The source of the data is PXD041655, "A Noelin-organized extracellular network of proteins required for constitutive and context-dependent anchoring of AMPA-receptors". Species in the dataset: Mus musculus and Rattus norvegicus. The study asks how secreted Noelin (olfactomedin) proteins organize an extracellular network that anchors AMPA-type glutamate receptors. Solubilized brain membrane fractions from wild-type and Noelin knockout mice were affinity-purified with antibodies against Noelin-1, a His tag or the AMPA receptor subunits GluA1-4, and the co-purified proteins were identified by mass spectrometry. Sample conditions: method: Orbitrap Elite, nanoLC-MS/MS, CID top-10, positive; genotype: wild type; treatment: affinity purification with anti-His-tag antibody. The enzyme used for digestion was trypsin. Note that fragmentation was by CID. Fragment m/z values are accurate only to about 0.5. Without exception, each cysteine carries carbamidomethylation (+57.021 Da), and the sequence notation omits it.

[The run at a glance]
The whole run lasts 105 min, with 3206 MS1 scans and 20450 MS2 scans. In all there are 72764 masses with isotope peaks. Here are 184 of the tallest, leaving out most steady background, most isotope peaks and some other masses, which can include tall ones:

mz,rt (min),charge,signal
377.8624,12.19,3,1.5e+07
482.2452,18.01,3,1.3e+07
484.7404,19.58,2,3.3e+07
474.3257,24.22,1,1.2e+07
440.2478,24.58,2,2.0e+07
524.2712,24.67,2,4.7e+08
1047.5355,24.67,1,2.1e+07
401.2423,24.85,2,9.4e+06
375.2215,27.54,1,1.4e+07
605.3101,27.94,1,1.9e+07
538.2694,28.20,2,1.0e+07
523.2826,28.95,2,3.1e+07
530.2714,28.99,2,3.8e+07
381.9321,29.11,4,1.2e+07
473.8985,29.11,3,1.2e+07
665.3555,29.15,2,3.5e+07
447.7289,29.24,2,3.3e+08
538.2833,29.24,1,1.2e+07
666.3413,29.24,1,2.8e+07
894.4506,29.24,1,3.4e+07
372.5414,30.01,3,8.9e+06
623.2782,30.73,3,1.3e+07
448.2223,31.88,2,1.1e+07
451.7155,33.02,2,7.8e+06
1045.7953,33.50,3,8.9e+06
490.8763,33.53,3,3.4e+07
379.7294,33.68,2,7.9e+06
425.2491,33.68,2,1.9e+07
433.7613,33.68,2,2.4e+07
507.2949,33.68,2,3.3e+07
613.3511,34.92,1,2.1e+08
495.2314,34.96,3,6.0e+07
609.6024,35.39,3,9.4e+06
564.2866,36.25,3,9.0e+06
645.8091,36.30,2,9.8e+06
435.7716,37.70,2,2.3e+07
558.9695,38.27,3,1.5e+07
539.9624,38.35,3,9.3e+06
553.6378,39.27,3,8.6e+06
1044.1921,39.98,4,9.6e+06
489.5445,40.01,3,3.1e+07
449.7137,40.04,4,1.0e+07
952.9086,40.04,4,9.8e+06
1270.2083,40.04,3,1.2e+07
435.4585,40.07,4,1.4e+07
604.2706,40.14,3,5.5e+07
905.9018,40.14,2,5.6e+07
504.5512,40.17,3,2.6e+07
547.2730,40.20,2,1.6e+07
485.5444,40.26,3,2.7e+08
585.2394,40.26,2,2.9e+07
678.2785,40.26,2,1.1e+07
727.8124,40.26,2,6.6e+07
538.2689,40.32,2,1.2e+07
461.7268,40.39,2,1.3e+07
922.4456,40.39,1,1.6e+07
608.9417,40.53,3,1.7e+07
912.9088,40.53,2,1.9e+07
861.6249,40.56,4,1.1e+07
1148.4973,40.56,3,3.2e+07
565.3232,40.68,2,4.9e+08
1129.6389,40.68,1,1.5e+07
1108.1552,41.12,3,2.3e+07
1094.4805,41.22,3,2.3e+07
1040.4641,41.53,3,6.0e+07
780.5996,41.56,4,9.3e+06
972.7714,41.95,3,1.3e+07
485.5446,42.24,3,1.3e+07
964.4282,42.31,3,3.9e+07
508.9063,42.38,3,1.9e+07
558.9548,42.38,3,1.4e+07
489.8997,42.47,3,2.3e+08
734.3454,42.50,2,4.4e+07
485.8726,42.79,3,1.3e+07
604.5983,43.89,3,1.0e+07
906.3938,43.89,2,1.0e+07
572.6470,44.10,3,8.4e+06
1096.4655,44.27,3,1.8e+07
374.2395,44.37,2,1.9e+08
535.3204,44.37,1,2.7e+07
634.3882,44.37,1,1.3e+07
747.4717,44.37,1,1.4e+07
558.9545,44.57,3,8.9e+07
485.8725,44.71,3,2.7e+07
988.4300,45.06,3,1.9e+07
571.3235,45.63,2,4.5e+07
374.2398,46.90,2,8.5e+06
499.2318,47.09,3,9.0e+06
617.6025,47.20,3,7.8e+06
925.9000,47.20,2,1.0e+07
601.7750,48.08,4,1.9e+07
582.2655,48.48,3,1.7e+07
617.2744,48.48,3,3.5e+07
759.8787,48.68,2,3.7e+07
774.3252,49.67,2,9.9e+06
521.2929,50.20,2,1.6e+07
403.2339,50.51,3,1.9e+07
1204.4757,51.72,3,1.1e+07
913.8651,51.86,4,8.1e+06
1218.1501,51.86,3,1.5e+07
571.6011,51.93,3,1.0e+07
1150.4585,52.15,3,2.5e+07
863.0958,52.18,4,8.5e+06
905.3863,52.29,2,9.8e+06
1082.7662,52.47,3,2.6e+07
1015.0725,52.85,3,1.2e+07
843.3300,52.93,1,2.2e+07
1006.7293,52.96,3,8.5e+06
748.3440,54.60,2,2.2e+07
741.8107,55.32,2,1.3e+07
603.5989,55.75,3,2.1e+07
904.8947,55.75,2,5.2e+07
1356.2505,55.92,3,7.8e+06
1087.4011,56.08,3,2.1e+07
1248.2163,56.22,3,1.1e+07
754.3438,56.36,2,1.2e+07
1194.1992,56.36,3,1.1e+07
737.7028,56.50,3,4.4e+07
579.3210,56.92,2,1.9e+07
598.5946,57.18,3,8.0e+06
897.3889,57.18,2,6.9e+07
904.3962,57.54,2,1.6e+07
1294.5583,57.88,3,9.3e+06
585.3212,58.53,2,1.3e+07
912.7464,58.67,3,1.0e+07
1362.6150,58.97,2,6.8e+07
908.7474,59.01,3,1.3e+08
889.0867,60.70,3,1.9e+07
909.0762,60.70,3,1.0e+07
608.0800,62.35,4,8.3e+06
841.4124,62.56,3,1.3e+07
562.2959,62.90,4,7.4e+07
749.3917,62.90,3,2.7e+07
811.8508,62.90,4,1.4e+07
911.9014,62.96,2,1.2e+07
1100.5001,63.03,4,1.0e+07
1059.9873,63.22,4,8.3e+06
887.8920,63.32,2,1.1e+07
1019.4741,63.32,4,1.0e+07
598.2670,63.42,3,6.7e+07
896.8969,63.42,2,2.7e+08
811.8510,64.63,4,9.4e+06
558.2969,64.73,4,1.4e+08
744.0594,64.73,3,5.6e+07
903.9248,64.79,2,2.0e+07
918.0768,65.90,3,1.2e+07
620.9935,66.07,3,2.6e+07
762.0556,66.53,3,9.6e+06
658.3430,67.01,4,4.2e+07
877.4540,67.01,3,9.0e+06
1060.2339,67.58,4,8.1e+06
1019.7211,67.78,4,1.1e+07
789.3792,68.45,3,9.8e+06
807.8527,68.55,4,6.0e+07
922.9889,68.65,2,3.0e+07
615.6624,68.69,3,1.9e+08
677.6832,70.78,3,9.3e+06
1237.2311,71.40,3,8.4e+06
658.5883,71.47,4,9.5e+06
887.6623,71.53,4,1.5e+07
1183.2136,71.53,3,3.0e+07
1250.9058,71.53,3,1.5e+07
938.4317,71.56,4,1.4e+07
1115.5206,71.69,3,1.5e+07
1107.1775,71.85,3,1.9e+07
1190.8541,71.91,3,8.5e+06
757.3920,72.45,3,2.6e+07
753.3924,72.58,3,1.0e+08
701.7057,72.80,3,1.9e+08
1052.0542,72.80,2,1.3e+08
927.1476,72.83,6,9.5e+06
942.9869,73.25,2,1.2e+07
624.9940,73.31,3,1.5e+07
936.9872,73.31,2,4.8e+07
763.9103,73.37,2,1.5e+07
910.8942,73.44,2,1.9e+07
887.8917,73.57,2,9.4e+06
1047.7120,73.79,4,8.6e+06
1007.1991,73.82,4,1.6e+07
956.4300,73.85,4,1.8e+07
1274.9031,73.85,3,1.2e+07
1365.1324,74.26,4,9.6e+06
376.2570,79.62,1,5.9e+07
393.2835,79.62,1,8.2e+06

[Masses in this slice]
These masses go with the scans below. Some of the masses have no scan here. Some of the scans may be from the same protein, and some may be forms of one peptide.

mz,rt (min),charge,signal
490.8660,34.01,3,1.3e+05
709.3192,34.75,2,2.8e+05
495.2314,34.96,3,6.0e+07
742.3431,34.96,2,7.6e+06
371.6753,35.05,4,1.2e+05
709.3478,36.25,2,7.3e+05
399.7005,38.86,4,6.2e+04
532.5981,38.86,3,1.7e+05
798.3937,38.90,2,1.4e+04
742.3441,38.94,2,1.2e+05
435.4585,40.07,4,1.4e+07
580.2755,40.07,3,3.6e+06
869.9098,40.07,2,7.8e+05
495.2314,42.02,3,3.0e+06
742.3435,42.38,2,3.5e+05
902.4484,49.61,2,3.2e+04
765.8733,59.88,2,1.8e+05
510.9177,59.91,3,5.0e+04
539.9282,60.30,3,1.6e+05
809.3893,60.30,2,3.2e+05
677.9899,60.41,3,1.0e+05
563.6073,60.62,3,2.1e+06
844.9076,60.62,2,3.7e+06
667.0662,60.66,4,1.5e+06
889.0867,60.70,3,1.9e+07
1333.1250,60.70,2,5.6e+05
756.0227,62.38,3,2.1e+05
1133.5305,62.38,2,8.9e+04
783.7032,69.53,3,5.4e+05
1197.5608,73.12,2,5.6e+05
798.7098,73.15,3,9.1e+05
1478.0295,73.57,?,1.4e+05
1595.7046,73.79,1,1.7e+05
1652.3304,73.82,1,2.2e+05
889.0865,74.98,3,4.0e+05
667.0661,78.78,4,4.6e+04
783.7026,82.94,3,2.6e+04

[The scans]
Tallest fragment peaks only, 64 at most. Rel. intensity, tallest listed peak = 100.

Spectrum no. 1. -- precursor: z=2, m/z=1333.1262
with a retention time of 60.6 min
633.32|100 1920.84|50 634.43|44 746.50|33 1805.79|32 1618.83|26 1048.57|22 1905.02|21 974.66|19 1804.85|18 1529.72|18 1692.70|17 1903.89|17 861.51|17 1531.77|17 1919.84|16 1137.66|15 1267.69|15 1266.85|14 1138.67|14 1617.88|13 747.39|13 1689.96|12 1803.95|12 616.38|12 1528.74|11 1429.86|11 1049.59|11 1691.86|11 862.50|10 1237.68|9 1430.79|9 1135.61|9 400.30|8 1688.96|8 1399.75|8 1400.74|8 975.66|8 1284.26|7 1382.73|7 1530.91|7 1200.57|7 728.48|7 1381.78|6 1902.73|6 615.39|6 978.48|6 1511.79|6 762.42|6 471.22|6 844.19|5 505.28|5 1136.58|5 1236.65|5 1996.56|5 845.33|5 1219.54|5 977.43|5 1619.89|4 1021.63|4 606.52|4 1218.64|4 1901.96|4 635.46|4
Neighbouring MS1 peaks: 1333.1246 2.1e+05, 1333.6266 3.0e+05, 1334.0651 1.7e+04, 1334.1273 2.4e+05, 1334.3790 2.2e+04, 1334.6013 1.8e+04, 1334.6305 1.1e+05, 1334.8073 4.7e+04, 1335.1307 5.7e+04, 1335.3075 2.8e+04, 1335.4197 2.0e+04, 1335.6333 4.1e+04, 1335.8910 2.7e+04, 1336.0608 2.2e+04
Likeliest peptide: VHYAYQTNASTYEYIDIPFQNK - confident, 99%
From: Noelin (Olfm1, O88998)
Peak identities: b3 (400.30), b4 (471.22), y5-18 (615.39), b5-18 or y5-17 (616.38), y5 (633.32), y6-18 (728.48), y6 (746.50), y6 13C (747.39), b6 (762.42), y7 (861.51), y7 13C (862.50), y8 (974.66), y8 13C (975.66), b8 (977.43), b9 (1048.57), b9 13C (1049.59), b10 (1135.61), b10 13C (1136.58), y9 (1137.66), b11-18 (1218.64), b11-17 (1219.54), b11 (1236.65), y10 (1266.85), b12-18 (1381.78), b12-17 (1382.73), b12 (1399.75), b12 13C (1400.74), y11 (1429.86), y11 13C (1430.79), b13-17 (1511.79), b13 (1528.74), y13 (1617.88), y14 (1688.96), b14 (1691.86), b15 (1804.85), b16-18 (1901.96), y16 (1903.89), y16 13C (1905.02), b16 (1919.84)

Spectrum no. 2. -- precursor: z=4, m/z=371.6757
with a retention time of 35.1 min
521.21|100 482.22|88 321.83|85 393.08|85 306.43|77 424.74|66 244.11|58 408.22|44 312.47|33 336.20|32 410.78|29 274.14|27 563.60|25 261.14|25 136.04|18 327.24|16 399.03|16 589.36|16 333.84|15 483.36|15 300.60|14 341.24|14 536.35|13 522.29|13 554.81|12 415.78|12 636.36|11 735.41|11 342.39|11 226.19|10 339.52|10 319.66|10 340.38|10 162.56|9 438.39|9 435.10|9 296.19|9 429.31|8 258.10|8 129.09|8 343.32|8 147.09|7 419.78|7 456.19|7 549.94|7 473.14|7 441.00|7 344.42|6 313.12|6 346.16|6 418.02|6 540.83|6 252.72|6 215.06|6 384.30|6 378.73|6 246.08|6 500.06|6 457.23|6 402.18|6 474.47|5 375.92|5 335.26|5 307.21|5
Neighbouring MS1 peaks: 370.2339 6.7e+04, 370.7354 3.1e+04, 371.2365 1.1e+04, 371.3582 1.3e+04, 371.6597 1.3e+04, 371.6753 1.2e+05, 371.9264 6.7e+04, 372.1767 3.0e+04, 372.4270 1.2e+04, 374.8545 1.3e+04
Likeliest peptide: YSHISM(ox)LDYNPK - confident, 98%
From: Noelin (Olfm1, O88998)
Peak identities: y1-18 (129.09), immonium Y (136.04), y1 (147.09), y2-18 (226.19), y2 (244.11), y4(2+) (261.14), y3-17 (341.24), b7-18(2+) (415.78), b7(2+) (424.74), b8(2+) (482.22), y4 (521.21), y4 13C (522.29), b9-18(2+) (554.81), y5 (636.36), b6 (735.41)

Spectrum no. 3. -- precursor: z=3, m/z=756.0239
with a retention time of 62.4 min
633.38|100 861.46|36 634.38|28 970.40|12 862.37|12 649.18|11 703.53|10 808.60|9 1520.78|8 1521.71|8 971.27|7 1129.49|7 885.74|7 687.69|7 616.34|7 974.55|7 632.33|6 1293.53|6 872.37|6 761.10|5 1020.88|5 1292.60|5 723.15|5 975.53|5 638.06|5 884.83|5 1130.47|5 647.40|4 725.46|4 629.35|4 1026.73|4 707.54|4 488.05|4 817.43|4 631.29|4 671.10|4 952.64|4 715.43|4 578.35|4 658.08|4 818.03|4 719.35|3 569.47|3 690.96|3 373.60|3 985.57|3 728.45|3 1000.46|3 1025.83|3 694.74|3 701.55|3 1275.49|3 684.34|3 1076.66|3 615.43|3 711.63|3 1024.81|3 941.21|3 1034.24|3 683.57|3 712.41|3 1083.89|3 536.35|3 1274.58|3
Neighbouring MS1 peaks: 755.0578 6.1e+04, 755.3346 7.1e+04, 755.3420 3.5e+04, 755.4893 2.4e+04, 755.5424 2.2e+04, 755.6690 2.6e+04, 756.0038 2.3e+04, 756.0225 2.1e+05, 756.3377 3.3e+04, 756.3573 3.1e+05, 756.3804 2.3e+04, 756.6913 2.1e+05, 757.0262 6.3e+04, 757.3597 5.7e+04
Compared with scan 1, this peptide measures about 399.19 Da lighter. The peaks in common include scan 1's y5, y7 and y8. Shifted by that mass: scan 1's b8 to 578.35 (b5 here), b9 to 649.18 (b6 here), b12 to 1000.46 (b9 here), b13 to 1129.49 (b10 here), b14 to 1292.60 (b11 here).
Likeliest peptide: AYQTNASTYEYIDIPFQNK - confident, 99%
From: Noelin (Olfm1, O88998)
Peak identities: y4 (536.35), y9(2+) (569.47), b5 (578.35), y5-17 (616.34), b6-18 (631.29), b6-17 (632.33), y5 (633.38), y5 13C (634.38), b6 (649.18), b12(2+) (703.53), y11(2+) (715.43), b7-17 (719.35), y6-18 (728.45), b14-18(2+) (808.60), b14(2+) (817.43), y7 (861.46), y7 13C (862.37), y16(2+) (952.64), y8 (974.55), y8 13C (975.53), b9 (1000.46), b10 (1129.49), b10 13C (1130.47), b11-18 (1274.58), b11-17 (1275.49), b11 (1292.60), b13 (1520.78), b13 13C (1521.71)

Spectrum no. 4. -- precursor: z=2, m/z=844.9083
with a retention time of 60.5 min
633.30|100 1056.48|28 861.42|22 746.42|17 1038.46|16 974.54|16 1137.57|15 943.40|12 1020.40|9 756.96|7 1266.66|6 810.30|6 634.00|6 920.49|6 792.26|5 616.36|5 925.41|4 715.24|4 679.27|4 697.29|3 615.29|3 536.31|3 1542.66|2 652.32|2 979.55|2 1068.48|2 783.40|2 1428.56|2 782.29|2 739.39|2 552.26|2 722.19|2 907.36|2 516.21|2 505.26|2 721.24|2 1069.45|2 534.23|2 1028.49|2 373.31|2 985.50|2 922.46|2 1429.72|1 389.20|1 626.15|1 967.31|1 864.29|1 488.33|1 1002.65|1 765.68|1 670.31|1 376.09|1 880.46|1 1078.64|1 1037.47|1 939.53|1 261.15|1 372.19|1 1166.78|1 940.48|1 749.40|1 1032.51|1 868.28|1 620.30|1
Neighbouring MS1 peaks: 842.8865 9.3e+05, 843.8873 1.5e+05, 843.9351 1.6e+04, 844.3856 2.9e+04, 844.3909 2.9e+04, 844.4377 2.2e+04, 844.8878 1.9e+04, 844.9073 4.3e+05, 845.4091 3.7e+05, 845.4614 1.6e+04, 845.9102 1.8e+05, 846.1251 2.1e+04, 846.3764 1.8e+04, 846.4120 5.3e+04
Against scan 3, this peptide measures about 577.25 Da lighter. Shared peaks include that scan's y4, y5, y7 and y8. Moved by the same mass: that scan's b10 to 552.26 (b5 here), b11 to 715.24 (b6 here), b13 to 943.40 (b8 here).
Likeliest peptide: ASTYEYIDIPFQNK - confident, 99%
From: Noelin (Olfm1, O88998)
Peak identities: y2 (261.15), y3 (389.20), y4 (536.31), b5 (552.26), y5-18 (615.29), y5-17 (616.36), y5 (633.30), y10(2+) (634.00), b6-18 (697.29), b6 (715.24), y6 (746.42), y12-18(2+) (756.96), b7-18 (810.30), y7 (861.42), b8-18 (925.41), b8 (943.40), y8 (974.54), b9-18 (1038.46), b9 (1056.48), y9 (1137.57), y10 (1266.66), b12 (1428.56), b13 (1542.66)

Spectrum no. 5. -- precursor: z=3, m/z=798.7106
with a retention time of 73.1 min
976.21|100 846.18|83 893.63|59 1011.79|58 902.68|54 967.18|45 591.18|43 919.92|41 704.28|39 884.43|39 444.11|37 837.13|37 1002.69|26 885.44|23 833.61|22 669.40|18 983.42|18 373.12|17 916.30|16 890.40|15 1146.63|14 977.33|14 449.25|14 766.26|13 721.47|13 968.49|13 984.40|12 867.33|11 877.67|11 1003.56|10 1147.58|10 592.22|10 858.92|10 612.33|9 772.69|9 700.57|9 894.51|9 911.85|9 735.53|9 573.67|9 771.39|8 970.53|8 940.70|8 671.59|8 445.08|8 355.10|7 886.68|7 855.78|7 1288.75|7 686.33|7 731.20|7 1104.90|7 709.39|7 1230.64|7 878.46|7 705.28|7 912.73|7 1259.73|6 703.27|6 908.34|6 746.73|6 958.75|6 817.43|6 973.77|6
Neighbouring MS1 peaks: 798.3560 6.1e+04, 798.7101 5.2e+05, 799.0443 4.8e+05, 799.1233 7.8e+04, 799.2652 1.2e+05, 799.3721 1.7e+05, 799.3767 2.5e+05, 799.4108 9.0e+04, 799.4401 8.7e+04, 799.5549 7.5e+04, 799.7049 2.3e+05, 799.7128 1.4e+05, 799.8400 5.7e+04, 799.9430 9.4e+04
Likeliest peptide: (fo)-SAGEAFIICGTLYVTNGYSGGTK - fairly confident, 90%
From: Noelin (Olfm1, O88998)
Peak identities: b4-18 (355.10), b4 (373.12), b5 (444.11), b5 13C (445.08), y5 (449.25), y11(2+) (573.67), b6 (591.18), b6 13C (592.22), y6 (612.33), y7 (669.40), b7-18 (686.33), b7 (704.28), b7 13C (705.28), y14(2+) (709.39), y8-17 (766.26), b8 (817.43), y16(2+) (846.18), y9-17 (867.33), y9 (884.43), y9 13C (885.44), y17(2+) (902.68), y18(2+) (976.21), y10 (983.42), y10 13C (984.40), y19-18(2+) (1002.69), y19(2+) (1011.79), y11 (1146.63), y11 13C (1147.58), b12-18 (1230.64), y12 (1259.73)

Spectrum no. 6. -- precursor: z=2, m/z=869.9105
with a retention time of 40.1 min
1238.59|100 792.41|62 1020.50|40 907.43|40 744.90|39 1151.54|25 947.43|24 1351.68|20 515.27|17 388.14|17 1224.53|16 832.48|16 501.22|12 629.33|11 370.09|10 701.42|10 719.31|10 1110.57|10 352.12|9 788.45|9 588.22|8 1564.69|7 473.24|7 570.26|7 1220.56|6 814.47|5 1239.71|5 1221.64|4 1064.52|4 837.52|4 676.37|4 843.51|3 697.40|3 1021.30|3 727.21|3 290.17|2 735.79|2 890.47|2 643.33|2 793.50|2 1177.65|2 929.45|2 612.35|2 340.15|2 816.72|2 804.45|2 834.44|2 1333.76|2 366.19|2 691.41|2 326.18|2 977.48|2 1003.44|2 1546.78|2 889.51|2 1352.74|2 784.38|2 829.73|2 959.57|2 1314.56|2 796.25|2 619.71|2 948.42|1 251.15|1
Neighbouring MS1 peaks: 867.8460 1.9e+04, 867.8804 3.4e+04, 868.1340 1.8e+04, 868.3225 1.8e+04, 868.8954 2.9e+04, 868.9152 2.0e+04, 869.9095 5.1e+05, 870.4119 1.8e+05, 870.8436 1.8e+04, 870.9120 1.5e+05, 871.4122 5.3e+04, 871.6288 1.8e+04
Likeliest peptide: YSHISMLDYNPKDR - confident, 99%
From: Noelin (Olfm1, O88998)
Peak identities: b2 (251.15), y2 (290.17), b3-18 (370.09), b3 (388.14), a4 (473.24), b4 (501.22), y4 (515.27), b5-18 (570.26), b5 (588.22), y5-17 (612.35), y5 (629.33), y11(2+) (676.37), b6-18 (701.42), b6 (719.31), y12(2+) (744.90), y13(2+) (788.45), y6 (792.41), y6 13C (793.50), a7 (804.45), b7-18 (814.47), b7 (832.48), y7-17 (890.47), y7 (907.43), b8-18 (929.45), b8 (947.43), b8 13C (948.42), y8 (1020.50), y8 13C (1021.30), b9 (1110.57), y9 (1151.54), y10-18 (1220.56), b10 (1224.53), y10 (1238.59), y10 13C (1239.71), y11 (1351.68), y11 13C (1352.74), b13 (1564.69)

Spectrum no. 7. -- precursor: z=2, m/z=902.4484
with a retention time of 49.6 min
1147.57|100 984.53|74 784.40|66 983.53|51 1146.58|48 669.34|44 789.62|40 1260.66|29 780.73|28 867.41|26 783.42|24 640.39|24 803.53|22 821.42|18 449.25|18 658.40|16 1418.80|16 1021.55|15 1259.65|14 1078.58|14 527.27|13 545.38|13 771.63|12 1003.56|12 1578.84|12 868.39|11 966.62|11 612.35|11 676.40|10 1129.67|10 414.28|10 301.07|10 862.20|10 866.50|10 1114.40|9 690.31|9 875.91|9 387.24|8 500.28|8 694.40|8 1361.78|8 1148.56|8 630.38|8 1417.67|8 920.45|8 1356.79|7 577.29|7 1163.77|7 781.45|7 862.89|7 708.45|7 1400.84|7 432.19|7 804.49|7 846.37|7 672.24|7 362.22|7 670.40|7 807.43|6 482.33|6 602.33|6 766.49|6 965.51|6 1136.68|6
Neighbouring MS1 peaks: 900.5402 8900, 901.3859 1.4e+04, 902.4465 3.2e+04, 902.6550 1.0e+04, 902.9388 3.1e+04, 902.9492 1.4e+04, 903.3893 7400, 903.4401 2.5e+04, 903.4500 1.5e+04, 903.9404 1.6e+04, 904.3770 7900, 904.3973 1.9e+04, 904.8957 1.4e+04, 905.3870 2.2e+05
Compared with scan 5, the neutral mass is about 590.23 Da lighter. The peaks in common include scan 5's y5, y6, y7, y10, y11 and y12.
Likeliest peptide: IICGTLYVTNGYSGGTK - confident, 99%
From: Noelin (Olfm1, O88998)
Peak identities: y4 (362.22), b3 (387.24), y5-17 (432.19), y5 (449.25), b5-18 (527.27), b5 (545.38), y6 (612.35), b6-18 (640.39), b6 (658.40), y7 (669.34), y7 13C (670.40), y8-17 (766.49), y8 (783.42), y15(2+) (789.62), b7-18 (803.53), b7-18 13C (804.49), b7 (821.42), y9-18 (866.50), y9-17 (867.41), y9-17 13C (868.39), b8 (920.45), y10-18 (965.51), y10 (983.53), b9-18 (1003.56), b9 (1021.55), y11 (1146.58), y12 (1259.65), y14-17 (1400.84), y14 (1417.67)

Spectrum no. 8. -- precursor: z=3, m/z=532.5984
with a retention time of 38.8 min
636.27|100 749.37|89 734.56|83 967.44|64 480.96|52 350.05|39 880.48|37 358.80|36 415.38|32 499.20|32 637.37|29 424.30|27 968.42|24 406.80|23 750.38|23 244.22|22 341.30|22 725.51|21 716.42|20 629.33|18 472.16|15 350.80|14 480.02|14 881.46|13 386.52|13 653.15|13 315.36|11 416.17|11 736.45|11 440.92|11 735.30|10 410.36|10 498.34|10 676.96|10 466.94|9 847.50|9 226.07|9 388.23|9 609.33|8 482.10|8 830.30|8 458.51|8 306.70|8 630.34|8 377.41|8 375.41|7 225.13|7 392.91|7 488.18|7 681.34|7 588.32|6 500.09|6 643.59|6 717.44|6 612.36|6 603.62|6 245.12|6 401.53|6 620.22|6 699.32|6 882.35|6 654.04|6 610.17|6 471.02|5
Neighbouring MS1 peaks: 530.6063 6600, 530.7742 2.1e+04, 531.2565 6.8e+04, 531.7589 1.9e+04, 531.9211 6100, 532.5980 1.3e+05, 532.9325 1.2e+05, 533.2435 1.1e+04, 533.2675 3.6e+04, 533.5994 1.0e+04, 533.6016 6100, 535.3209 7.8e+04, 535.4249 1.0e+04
Against scan 2, the neutral mass is about 112.10 Da heavier. Shared peaks include that scan's y2 and y5. Shifted by that mass, divided by the ion's charge: that scan's b6 to 847.50 (b7 here), b7(2+) to 480.96 (b8(2+) here).
Likeliest peptide: KYSHISMLDYNPK - confident, 99%
From: Noelin (Olfm1, O88998)
Peak identities: y2 (244.22), b5(2+) (315.36), b6(2+) (358.80), y6(2+) (375.41), y10(3+) (406.80), b7-18(2+) (415.38), b7(2+) (424.30), y7(2+) (440.92), b8(2+) (480.96), b4-17 (499.20), b4-17 13C (500.09), y10(2+) (609.33), b5-17 (612.36), b5 (629.33), b5 13C (630.34), y5 (636.27), y5 13C (637.37), y11(2+) (653.15), b11(2+) (676.96), b6-17 (699.32), b6 or b12-18(2+) (716.42), b12(2+) or y12-18(2+) (725.51), y12(2+) (734.56), y6 (749.37), y6 13C (750.38), b7 (847.50), y7 (880.48), y7 13C (881.46), y8 (967.44), y8 13C (968.42)

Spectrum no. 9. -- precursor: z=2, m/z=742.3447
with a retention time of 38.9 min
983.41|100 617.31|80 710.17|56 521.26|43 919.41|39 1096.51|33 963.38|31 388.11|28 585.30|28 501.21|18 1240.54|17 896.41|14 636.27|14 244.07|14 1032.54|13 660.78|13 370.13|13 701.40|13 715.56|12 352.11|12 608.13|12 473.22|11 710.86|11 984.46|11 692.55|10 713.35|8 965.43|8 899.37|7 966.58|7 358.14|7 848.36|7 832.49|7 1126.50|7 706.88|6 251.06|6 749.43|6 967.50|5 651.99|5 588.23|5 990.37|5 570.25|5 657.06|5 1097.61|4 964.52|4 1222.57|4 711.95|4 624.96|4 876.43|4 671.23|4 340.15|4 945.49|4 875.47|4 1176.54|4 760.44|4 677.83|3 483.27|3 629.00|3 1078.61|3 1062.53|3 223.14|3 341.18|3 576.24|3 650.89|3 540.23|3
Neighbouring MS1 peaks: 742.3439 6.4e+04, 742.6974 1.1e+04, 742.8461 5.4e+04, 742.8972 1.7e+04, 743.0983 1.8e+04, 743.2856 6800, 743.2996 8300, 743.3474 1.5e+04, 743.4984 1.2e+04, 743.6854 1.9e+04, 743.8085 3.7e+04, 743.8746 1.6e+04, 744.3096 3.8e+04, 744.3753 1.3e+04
The same neutral mass as scan 2, in a different charge state, but 4 min later. Recurring here: that scan's y2, y4 and y5.
Likeliest peptide: YSHISM(ox)LDYNPK - confident, 99%
From: Noelin (Olfm1, O88998)
Peak identities: a2 (223.14), y2 (244.07), b2 (251.06), y3-18 (340.15), y3 (358.14), b3-18 (370.13), b3 (388.11), a4 (473.22), b4 (501.21), y4 (521.26), b5-18 (570.25), b5 (588.23), y10(2+) (617.31), y5 (636.27), y6 (749.43), b7 (848.36), y7 (896.41), b8-18 (945.49), b8 (963.38), b8 13C (964.52), y8-18 (965.43), y8 (983.41), y8 13C (984.46), y9-18 (1078.61), y9 (1096.51), y9 13C (1097.61), b9 (1126.50), b10-18 (1222.57), b10 (1240.54)

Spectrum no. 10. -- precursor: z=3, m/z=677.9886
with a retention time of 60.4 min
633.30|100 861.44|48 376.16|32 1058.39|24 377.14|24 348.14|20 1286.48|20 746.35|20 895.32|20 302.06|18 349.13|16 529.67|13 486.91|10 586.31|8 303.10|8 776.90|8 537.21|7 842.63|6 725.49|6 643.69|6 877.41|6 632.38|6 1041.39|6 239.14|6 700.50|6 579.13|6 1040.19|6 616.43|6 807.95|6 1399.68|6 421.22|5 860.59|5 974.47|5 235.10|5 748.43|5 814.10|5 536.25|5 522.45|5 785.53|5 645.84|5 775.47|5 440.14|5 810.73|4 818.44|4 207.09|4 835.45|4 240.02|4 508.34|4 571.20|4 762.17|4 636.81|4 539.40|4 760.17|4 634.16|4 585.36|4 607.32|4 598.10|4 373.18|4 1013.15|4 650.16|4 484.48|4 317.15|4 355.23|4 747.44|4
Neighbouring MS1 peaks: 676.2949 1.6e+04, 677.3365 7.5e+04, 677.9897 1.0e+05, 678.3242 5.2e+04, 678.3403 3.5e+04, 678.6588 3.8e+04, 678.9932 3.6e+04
Relative to scan 3, this peptide measures about 234.11 Da lighter. The peaks in common include that scan's y4, y5, y7 and y8. Moved by the same mass, divided by the ion's charge: scan 3's b10 to 895.32 (b8 here), b11 to 1058.39 (b9 here), b12(2+) to 586.31 (b10(2+) here), b13 to 1286.48 (b11 here).
Likeliest peptide: QTNASTYEYIDIPFQNK - fairly confident, 90%
From: Noelin (Olfm1, O88998)
Peak identities: b6(2+) (302.06), y5(2+) (317.15), b9(2+) (529.67), y4 (536.25), b10(2+) (586.31), y5 (633.30), y5 13C (634.16), b11(2+) (643.69), y6 (746.35), y6 13C (747.44), y7 (861.44), b8 (895.32), y8 (974.47), b9-17 (1041.39), b9 (1058.39), b11 (1286.48), b12 (1399.68)

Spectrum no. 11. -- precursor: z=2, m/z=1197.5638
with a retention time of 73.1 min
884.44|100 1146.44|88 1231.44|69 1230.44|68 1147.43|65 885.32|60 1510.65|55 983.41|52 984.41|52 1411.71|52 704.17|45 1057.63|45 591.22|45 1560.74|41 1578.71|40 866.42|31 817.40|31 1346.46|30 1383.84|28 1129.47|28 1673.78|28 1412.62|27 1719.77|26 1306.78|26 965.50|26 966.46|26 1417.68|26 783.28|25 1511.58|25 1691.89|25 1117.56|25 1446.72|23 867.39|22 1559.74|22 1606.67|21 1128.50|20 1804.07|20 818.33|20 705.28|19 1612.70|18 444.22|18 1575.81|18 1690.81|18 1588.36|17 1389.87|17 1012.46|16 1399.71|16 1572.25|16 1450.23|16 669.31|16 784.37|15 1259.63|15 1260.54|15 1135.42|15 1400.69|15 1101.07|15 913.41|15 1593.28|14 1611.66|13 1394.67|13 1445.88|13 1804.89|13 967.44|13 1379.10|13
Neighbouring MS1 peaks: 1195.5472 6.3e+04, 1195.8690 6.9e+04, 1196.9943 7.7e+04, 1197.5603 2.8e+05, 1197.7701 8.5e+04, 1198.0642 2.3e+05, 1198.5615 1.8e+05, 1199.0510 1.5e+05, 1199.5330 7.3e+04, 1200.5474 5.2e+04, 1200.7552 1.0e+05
The same neutral mass as scan 5, at another charge and at about the same time. The peaks in common include that scan's b6, b7, b8, y7, y9, y10, y11 and y12.
Likeliest peptide: (fo)-SAGEAFIICGTLYVTNGYSGGTK - fairly confident, 90%
From: Noelin (Olfm1, O88998)
Peak identities: b5 (444.22), b6 (591.22), y7 (669.31), b7 (704.17), b7 13C (705.28), y8 (783.28), y8 13C (784.37), b8 (817.40), b8 13C (818.33), y9 (884.44), y9 13C (885.32), y10-18 (965.50), y10 (983.41), y11-18 (1128.50), y11-17 (1129.47), b11 (1135.42), y11 (1146.44), y11 13C (1147.43), b12-18 (1230.44), y12 (1259.63), y12 13C (1260.54), y14-18 (1399.71), y14-18 13C (1400.69), b13 (1411.71), b13 13C (1412.62), y14 (1417.68), b14 (1510.65), b14 13C (1511.58), y15-18 (1559.74), b15 (1611.66), y16-17 (1673.78), y16 (1690.81)

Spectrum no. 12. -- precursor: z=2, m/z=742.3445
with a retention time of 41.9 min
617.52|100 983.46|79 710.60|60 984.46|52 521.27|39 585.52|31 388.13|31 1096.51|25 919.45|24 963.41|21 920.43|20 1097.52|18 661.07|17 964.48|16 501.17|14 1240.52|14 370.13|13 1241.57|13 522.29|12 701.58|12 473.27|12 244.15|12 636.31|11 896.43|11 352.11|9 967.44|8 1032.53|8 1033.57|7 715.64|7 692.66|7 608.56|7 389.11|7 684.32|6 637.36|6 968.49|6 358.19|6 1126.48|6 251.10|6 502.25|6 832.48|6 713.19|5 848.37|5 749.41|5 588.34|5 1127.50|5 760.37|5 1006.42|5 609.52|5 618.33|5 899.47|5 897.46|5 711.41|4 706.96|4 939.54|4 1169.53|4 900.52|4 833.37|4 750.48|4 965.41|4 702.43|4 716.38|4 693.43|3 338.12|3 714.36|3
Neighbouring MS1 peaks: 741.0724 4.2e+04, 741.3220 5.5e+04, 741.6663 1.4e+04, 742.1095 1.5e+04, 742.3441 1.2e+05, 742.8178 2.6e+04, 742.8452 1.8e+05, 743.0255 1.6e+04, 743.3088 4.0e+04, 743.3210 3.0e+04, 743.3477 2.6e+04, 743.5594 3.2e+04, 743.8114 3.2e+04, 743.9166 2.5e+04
Same precursor as scan 9, but 3 min later. Shared peaks include scan 9's y3, y4, y5, y6, y7, y8, y9 and y10(2+).
Likeliest peptide: YSHISM(ox)LDYNPK - confident, 99%
From: Noelin (Olfm1, O88998)
Peak identities: y2 (244.15), b2 (251.10), y3 (358.19), b3-18 (370.13), b3 (388.13), b3 13C (389.11), a4 (473.27), b4 (501.17), b4 13C (502.25), y4 (521.27), y4 13C (522.29), b5 (588.34), y10(2+) (617.52), y5 (636.31), y11(2+) (661.07), y6 (749.41), b7 (848.37), y7 (896.43), y7 13C (897.46), b8 (963.41), b8 13C (964.48), y8 (983.46), y8 13C (984.46), y9 (1096.51), y9 13C (1097.52), b9 (1126.48), b9 13C (1127.50), b10 (1240.52), b10 13C (1241.57)

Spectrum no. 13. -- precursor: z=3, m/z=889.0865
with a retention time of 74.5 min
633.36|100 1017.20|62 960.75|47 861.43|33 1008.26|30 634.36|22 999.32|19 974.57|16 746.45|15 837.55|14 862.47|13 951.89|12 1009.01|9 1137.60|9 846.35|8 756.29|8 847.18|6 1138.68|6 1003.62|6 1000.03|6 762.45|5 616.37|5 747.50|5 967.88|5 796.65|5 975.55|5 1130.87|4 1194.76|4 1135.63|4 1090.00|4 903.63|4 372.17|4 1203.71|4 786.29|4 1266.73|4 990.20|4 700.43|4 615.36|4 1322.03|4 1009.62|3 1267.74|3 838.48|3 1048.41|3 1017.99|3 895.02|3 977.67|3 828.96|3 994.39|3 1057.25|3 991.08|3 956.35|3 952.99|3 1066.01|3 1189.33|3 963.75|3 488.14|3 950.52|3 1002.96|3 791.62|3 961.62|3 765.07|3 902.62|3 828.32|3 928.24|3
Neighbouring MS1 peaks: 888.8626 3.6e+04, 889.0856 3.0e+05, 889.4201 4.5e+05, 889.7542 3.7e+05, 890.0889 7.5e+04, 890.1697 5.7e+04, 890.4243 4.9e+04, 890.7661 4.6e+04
Same neutral mass as scan 1, at another charge, but 14 min later. The peaks in common include that scan's b6, b10, y5, y6, y7, y8, y9 and y10.
Likeliest peptide: VHYAYQTNASTYEYIDIPFQNK - confident, 99%
From: Noelin (Olfm1, O88998)
Peak identities: y5-18 (615.36), y5 (633.36), b12(2+) (700.43), y6 (746.45), y6 13C (747.50), b6 (762.45), b14-18(2+) (837.55), b14(2+) (846.35), y7 (861.43), y7 13C (862.47), b16(2+) (960.75), y8 (974.57), y8 13C (975.55), b17(2+) (1017.20), b10 (1135.63), y9 (1137.60), y9 13C (1138.68), y10 (1266.73), y10 13C (1267.74)

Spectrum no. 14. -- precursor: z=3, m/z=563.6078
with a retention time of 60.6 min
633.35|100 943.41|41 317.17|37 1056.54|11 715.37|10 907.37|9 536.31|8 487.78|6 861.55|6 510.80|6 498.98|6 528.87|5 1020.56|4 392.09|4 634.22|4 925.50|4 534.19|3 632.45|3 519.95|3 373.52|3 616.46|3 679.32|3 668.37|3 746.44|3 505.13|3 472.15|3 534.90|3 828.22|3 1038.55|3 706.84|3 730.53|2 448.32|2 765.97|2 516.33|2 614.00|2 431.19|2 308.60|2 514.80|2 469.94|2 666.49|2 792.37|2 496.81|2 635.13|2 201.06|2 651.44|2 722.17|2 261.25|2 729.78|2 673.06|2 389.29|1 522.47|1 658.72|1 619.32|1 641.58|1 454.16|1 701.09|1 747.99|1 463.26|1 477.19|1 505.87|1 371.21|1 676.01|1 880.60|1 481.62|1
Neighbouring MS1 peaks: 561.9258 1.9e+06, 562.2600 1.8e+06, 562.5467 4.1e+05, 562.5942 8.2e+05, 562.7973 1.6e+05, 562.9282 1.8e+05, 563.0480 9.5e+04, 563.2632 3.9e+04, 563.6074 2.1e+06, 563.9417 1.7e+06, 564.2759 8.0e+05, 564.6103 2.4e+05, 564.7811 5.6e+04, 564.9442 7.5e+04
The same neutral mass as scan 4, in a different charge state and at about the same time. The peaks in common include that scan's b8, b9, y4, y5, y6 and y7.
Likeliest peptide: ASTYEYIDIPFQNK - confident, 99%
From: Noelin (Olfm1, O88998)
Peak identities: y5(2+) (317.17), b8(2+) (472.15), y8(2+) (487.78), b9-18(2+) (519.95), b9(2+) (528.87), b5-18 (534.19), y4 (536.31), y5 (633.35), y5 13C (634.22), b6 or y11(2+) (715.37), y6 (746.44), y12(2+) (765.97), y7 (861.55), b8-18 (925.50), b8 (943.41), b9-18 (1038.55), b9 (1056.54)

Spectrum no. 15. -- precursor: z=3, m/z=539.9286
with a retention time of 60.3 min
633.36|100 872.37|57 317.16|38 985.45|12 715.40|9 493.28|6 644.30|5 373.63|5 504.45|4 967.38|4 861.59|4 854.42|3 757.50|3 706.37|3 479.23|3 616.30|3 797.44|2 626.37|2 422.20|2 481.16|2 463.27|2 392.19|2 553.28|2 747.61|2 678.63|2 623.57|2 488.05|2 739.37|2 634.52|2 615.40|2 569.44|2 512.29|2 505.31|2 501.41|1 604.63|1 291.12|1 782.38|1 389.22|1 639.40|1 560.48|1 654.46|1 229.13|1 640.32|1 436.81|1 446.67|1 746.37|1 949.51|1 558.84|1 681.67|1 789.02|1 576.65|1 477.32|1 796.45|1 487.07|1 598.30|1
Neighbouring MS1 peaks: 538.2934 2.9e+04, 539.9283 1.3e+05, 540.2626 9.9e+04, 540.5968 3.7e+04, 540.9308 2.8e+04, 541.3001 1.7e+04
Relative to scan 14, the neutral mass is about 71.04 Da lighter. Recurring here: that scan's y5, y5(2+) and y7. Moved by the same mass, divided by the ion's charge: that scan's b8 to 872.37 (b7 here), b9 to 985.45 (b8 here), b9(2+) to 493.28 (b8(2+) here).
Likeliest peptide: STYEYIDIPFQNK - confident, 99%
From: Noelin (Olfm1, O88998)
Peak identities: y5(2+) (317.16), y6(2+) (373.63), b8(2+) (493.28), y5 (633.36), y5 13C (634.52), b5 (644.30), y11-18(2+) (706.37), y11(2+) (715.40), b7-18 (854.42), y7 (861.59), b7 (872.37), b8-18 (967.38), b8 (985.45)

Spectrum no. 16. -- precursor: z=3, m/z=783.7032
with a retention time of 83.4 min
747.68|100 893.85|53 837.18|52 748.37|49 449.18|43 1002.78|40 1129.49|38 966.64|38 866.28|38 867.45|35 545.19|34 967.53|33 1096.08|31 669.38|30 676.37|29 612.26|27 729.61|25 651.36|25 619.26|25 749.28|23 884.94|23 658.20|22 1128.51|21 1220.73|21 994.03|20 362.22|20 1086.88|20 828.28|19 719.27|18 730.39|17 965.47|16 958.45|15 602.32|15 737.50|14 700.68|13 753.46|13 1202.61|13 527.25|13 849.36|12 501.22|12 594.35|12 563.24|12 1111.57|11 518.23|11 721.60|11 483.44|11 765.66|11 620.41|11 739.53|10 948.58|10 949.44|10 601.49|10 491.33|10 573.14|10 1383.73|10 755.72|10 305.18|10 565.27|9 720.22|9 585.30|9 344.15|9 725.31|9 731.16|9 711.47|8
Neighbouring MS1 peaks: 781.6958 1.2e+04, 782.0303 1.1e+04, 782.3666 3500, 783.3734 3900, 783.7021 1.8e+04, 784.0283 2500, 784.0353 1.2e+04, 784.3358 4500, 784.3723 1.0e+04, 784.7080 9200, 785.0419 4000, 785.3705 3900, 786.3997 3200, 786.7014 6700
Against scan 5, the neutral mass is about 45.02 Da lighter. The peaks in common include that scan's y5, y6 and y7.
Likeliest peptide: SAGEAFIICGTLYVTN(-nh3)GYSGGTK - leaning, 75% or other - doubtful, 25%
From: Noelin (Olfm1, O88998), if the peptide is right
Peak identities: y3 (305.18), y4-18 (344.15), y4 (362.22), y5 (449.18), b6-18 or b11-18(2+) (545.19), b6 (563.24), y11(2+) (565.27), y6-18 (594.35), y6 (612.26), y7-18 (651.36), y7 (669.38), b7 (676.37), y8-18 (748.37), y8-18 13C (749.28), y16(2+) (837.18), y9-18 (849.36), y17(2+) (893.85), y10-18 (948.58), y10 (966.64), y19(2+) (1002.78), y21(2+) (1096.08), y11 (1129.49), b12-18 (1202.61), b12 (1220.73), b13 (1383.73)

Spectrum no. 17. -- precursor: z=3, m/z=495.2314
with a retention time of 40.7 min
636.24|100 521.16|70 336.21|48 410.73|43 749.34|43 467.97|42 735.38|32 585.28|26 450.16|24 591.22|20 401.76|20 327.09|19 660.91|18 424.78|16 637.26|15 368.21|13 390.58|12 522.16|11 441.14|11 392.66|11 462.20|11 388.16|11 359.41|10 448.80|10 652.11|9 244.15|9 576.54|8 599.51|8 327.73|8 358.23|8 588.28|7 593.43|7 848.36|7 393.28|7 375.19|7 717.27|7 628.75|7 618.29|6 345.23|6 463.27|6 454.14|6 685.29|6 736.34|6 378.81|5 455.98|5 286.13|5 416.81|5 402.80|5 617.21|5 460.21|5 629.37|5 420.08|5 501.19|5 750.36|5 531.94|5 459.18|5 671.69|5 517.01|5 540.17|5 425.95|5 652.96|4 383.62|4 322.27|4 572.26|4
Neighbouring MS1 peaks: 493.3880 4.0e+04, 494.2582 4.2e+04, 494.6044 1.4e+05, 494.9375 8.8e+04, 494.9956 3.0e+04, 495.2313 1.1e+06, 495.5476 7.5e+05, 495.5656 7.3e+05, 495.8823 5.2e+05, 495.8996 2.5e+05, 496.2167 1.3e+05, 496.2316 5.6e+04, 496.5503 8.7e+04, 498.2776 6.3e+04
Same neutral mass as scan 2, in a different charge state, but 6 min later. Shared peaks include scan 2's b6, b7(2+), y2, y4 and y5.
Likeliest peptide: YSHISM(ox)LDYNPK - confident, 99%
From: Noelin (Olfm1, O88998)
Peak identities: y2 (244.15), y3 (358.23), b6(2+) (368.21), y6(2+) (375.19), b3 (388.16), b7(2+) (424.78), y11(3+) (441.14), y7(2+) (448.80), b4 (501.19), y4 (521.16), y4 13C (522.16), b5 (588.28), y5-18 (618.29), y5 (636.24), y5 13C (637.26), y11(2+) (660.91), b6-18 (717.27), b6 (735.38), b6 13C (736.34), y6 (749.34), y6 13C (750.36), b7 (848.36)

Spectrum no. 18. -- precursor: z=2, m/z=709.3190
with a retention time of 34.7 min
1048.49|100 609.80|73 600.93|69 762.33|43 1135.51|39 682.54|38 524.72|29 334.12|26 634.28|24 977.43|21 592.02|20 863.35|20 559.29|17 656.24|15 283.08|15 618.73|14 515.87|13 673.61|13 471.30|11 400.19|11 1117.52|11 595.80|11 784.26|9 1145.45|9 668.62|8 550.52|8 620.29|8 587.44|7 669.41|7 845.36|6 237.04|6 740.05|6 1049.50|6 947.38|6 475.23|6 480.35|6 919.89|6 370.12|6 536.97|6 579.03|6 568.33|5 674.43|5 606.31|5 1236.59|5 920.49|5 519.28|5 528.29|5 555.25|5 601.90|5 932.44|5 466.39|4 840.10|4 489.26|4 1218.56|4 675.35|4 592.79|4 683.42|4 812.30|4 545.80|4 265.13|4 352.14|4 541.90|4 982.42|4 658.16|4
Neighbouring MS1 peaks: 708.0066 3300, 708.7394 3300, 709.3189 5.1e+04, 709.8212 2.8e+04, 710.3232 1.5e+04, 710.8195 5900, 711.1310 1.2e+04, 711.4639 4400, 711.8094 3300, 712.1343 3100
Against scan 1, this peptide measures about 1247.61 Da lighter. The peaks in common include that scan's b3, b4, b6, b8, b9, b10 and b11. Moved by the same mass: that scan's y13 to 370.12 (y3 here), y16 to 656.24 (y6 here).
Likeliest peptide: VHYAYQTNASTY - confident, 99%
From: Noelin (Olfm1, O88998)
Peak identities: b2 (237.04), y2-18 (265.13), y2 (283.08), y3-18 (352.14), y3 (370.12), b3 (400.19), b4 (471.30), b9-18(2+) (515.87), b9(2+) (524.72), y5 (555.25), a5 (606.31), b11-18(2+) (609.80), b11(2+) (618.73), b5 (634.28), y6 (656.24), b6 (762.33), y7 (784.26), b7-18 (845.36), b7 (863.35), y8 (947.38), b8 (977.43), b9 (1048.49), b9 13C (1049.50), b10-18 (1117.52), b10 (1135.51), b11-18 (1218.56), b11 (1236.59)

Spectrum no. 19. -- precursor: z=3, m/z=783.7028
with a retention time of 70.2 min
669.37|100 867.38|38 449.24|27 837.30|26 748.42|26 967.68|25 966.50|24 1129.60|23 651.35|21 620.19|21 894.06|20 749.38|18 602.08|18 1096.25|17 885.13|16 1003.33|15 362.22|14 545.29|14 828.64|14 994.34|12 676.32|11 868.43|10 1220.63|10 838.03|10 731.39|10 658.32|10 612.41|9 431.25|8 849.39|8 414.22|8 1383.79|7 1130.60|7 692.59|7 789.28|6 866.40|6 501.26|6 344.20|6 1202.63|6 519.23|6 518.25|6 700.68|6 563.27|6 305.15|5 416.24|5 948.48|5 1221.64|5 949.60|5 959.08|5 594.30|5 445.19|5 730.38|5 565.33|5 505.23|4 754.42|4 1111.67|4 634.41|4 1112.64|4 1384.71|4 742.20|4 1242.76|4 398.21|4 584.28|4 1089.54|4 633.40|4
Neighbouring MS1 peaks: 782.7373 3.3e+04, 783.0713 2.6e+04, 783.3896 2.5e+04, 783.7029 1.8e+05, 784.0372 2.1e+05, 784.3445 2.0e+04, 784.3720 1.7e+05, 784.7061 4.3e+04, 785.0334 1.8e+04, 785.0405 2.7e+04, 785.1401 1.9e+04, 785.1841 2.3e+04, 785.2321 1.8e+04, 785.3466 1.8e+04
Relative to scan 5, this peptide measures about 45.02 Da lighter. The peaks in common include that scan's y5, y6 and y7.
Likeliest peptide: SAGEAFIICGTLYVTN(-nh3)GYSGGTK - leaning, 75% or other - doubtful, 25%
From: Noelin (Olfm1, O88998), if the peptide is right
Peak identities: y3 (305.15), y4-18 (344.20), y4 (362.22), b5-18 (398.21), b5 (416.24), y5-18 (431.25), y5 (449.24), b6-18 or b11-18(2+) (545.29), b6 (563.27), y11(2+) (565.33), y6-18 (594.30), b12-18(2+) (602.08), y6 (612.41), y7-18 (651.35), b7-18 (658.32), y7 (669.37), b7 (676.32), y8-18 (748.42), y16-18(2+) (828.64), y16(2+) (837.30), y9-18 (849.39), y9 (867.38), y9 13C (868.43), y17-18(2+) (885.13), y17(2+) (894.06), y10-18 (948.48), y10 (966.50), y18(2+) (967.68), b19(2+) or y19-18(2+) (994.34), y19(2+) (1003.33), b11-18 (1089.54), y21(2+) (1096.25), y11 (1129.60), y11 13C (1130.60), b12-18 (1202.63), b12 (1220.63), b12 13C (1221.64), y12 (1242.76)

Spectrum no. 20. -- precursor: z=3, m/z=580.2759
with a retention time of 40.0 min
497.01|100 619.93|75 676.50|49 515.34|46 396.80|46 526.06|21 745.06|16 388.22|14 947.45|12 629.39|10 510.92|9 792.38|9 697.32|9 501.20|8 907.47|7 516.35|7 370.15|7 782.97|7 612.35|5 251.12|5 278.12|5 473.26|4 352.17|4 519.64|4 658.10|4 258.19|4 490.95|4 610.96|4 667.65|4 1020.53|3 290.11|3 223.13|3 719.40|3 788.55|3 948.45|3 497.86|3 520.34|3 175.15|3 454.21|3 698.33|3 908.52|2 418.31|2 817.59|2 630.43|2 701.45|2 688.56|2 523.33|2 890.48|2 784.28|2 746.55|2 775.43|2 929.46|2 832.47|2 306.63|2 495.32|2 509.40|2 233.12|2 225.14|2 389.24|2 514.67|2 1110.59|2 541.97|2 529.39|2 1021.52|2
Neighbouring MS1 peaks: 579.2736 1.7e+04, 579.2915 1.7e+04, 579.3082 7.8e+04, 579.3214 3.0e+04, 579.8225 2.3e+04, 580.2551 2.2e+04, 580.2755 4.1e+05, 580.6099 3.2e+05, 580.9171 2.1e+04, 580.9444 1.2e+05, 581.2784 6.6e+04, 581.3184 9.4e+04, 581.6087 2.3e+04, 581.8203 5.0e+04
Same neutral mass as scan 6, in a different charge state and at about the same time. Shared peaks include that scan's y4, y5, y6, y7, y8, y11(2+), y12(2+) and y13(2+).
Likeliest peptide: YSHISMLDYNPKDR - confident, 99%
From: Noelin (Olfm1, O88998)
Peak identities: y1 (175.15), a2 (223.13), b2 (251.12), y4(2+) (258.19), y2 (290.11), b3-18 (370.15), b3 (388.22), b3 13C (389.24), y6(2+) (396.80), y3 (418.31), y7(2+) (454.21), a4 (473.26), y12(3+) (497.01), b4 (501.20), y8(2+) (510.92), y4 (515.34), y4 13C (516.35), y13(3+) (526.06), y5-17 (612.35), y10(2+) (619.93), y5 (629.39), y5 13C (630.43), y11(2+) (676.50), b6 (719.40), y12(2+) (745.06), b13(2+) (782.97), y13(2+) (788.55), y6 (792.38), b7 (832.47), y7 (907.47), y7 13C (908.52), b8 (947.45), b8 13C (948.45), y8 (1020.53), y8 13C (1021.52), b9 (1110.59)

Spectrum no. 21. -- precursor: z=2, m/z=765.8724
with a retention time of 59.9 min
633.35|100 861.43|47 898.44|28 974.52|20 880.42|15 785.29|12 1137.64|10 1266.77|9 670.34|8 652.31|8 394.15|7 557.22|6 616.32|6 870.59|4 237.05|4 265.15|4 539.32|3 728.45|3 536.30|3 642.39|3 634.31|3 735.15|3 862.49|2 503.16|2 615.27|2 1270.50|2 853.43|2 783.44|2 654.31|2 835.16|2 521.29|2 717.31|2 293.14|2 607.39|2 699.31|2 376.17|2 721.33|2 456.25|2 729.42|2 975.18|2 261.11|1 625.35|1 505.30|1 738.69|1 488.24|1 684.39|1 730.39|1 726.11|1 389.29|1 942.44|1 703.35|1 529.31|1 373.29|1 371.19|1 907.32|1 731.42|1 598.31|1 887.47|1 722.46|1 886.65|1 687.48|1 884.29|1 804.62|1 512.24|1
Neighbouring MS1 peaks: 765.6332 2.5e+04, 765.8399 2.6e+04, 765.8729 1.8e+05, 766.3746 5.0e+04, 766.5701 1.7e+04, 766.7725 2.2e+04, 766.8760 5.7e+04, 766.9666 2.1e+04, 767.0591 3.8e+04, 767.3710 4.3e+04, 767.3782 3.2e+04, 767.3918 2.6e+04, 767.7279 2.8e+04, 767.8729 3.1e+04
Against scan 15, this peptide measures about 87.03 Da lighter. Shared peaks include scan 15's y5 and y7. Moved by the same mass: scan 15's b5 to 557.22 (b4 here), b7 to 785.29 (b6 here), b8 to 898.44 (b7 here).
Likeliest peptide: TYEYIDIPFQNK - confident, 99%
From: Noelin (Olfm1, O88998)
Peak identities: a2 (237.05), b2 (265.15), b3 (394.15), y4 (536.30), b4-18 (539.32), b4 (557.22), y5-18 (615.27), y5-17 (616.32), y5 (633.35), y5 13C (634.31), a5 (642.39), b5-18 (652.31), b5 (670.34), y6-18 (728.45), b6 (785.29), y7 (861.43), y7 13C (862.49), a7 (870.59), b7-18 (880.42), b7 (898.44), y8 (974.52), y9 (1137.64), y10 (1266.77)

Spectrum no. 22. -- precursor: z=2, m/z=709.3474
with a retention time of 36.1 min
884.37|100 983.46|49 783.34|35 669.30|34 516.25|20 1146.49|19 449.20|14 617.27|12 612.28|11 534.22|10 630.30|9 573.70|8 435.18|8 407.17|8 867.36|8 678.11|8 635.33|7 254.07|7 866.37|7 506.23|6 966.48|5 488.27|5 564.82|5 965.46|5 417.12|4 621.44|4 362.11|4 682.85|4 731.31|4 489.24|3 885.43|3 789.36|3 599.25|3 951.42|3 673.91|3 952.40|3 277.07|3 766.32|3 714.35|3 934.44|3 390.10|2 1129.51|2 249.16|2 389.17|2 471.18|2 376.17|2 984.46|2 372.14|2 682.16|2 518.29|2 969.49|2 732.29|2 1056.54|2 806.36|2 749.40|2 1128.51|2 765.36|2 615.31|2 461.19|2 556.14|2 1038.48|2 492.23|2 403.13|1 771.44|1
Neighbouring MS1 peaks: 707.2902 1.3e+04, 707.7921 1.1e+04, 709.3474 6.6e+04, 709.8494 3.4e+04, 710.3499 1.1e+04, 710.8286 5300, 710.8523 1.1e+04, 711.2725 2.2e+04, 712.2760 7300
Against scan 7, the neutral mass is about 386.20 Da lighter. The peaks in common include that scan's y4, y5, y6, y7, y8, y10 and y11. Shifted by that mass: that scan's b7 to 435.18 (b4 here), b8 to 534.22 (b5 here), b9 to 635.33 (b6 here).
Likeliest peptide: GTLYVTNGYSGGTK - confident, 99%
From: Noelin (Olfm1, O88998)
Peak identities: b3-18 (254.07), y4 (362.11), a4 (407.17), b4-18 (417.12), b4 (435.18), y5 (449.20), a5 (506.23), b5-18 (516.25), b5 (534.22), y11(2+) (573.70), y6 (612.28), b6-18 (617.27), y12(2+) (630.30), b6 (635.33), y7 (669.30), b7-18 (731.31), b7 (749.40), y8-18 (765.36), y8-17 (766.32), y8 (783.34), b8-17 (789.36), b8 (806.36), y9-18 (866.37), y9-17 (867.36), y9 (884.37), y9 13C (885.43), b9-18 (951.42), y10-18 (965.46), y10-17 (966.48), b9 (969.49), y10 (983.46), y10 13C (984.46), b10-18 (1038.48), b10 (1056.54), y11-18 (1128.51), y11-17 (1129.51), y11 (1146.49)

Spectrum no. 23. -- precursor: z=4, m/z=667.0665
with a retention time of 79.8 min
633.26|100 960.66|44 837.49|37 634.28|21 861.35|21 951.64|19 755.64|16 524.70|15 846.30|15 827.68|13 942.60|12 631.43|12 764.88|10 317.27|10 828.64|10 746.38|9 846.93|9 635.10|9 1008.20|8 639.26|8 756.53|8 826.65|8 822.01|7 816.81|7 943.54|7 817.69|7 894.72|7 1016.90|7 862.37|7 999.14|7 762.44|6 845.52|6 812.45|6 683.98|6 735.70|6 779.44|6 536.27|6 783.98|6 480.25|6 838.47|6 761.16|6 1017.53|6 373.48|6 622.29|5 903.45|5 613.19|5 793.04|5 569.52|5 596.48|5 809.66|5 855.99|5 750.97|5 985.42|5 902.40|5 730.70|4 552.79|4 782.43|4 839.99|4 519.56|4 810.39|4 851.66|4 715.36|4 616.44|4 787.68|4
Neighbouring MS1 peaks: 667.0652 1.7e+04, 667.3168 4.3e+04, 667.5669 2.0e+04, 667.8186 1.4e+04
Same neutral mass as scan 13, at another charge, but 5 min later. The peaks in common include that scan's b6, b16(2+), y5, y6 and y7.
Likeliest peptide: VHYAYQTNASTYEYIDIPFQNK - confident, 99%
From: Noelin (Olfm1, O88998)
Peak identities: y5(2+) (317.27), b9(2+) (524.70), y4 (536.27), y5 (633.26), y11(2+) (715.36), y6 (746.38), b6 (762.44), b13(2+) (764.88), b14-18(2+) (837.49), b14(2+) or b7-17 (846.30), y7 (861.35), y7 13C (862.37), b16(2+) (960.66)

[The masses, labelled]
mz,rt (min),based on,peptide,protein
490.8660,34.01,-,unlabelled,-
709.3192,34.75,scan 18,VHYAYQTNASTY,Olfm1
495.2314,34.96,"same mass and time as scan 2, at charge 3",YSHISM(ox)LDYNPK,Olfm1
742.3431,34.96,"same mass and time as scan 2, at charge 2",YSHISM(ox)LDYNPK,Olfm1
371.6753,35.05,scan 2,YSHISM(ox)LDYNPK,Olfm1
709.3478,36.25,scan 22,GTLYVTNGYSGGTK,Olfm1
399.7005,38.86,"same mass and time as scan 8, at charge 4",KYSHISMLDYNPK,Olfm1
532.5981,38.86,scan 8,KYSHISMLDYNPK,Olfm1
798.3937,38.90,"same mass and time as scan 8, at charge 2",KYSHISMLDYNPK,Olfm1
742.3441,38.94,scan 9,YSHISM(ox)LDYNPK,Olfm1
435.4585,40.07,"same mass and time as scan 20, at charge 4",YSHISMLDYNPKDR,Olfm1
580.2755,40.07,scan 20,YSHISMLDYNPKDR,Olfm1
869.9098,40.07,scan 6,YSHISMLDYNPKDR,Olfm1
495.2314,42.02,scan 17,YSHISM(ox)LDYNPK,Olfm1
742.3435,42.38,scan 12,YSHISM(ox)LDYNPK,Olfm1
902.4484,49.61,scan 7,IICGTLYVTNGYSGGTK,Olfm1
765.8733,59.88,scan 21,TYEYIDIPFQNK,Olfm1
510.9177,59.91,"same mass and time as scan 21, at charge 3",TYEYIDIPFQNK,Olfm1
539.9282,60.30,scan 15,STYEYIDIPFQNK,Olfm1
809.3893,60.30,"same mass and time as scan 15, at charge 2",STYEYIDIPFQNK,Olfm1
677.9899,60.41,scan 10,QTNASTYEYIDIPFQNK,Olfm1
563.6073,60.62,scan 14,ASTYEYIDIPFQNK,Olfm1
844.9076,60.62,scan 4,ASTYEYIDIPFQNK,Olfm1
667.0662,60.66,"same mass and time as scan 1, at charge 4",VHYAYQTNASTYEYIDIPFQNK,Olfm1
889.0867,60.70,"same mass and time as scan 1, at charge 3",VHYAYQTNASTYEYIDIPFQNK,Olfm1
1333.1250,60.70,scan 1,VHYAYQTNASTYEYIDIPFQNK,Olfm1
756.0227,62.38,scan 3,AYQTNASTYEYIDIPFQNK,Olfm1
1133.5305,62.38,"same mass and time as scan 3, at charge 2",AYQTNASTYEYIDIPFQNK,Olfm1
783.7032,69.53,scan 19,SAGEAFIICGTLYVTN(-nh3)GYSGGTK (uncertain),"Olfm1, if the peptide is right"
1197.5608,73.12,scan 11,(fo)-SAGEAFIICGTLYVTNGYSGGTK,Olfm1
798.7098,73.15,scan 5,(fo)-SAGEAFIICGTLYVTNGYSGGTK,Olfm1
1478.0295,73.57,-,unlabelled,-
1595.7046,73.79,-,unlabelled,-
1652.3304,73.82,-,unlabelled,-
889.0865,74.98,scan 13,VHYAYQTNASTYEYIDIPFQNK,Olfm1
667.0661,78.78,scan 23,VHYAYQTNASTYEYIDIPFQNK,Olfm1
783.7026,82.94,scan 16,SAGEAFIICGTLYVTN(-nh3)GYSGGTK (uncertain),"Olfm1, if the peptide is right"

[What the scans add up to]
- Scans 1, 2, 3, 4, 5, 6, 7, 8, 9, 10, 11, 12, 13, 14, 15, 17, 18, 20, 21, 22 and 23: 13 peptides of Noelin (Olfm1, O88998). These scans cover residues 401-459 of its 485 residues. Scans 16 and 19 may belong here too.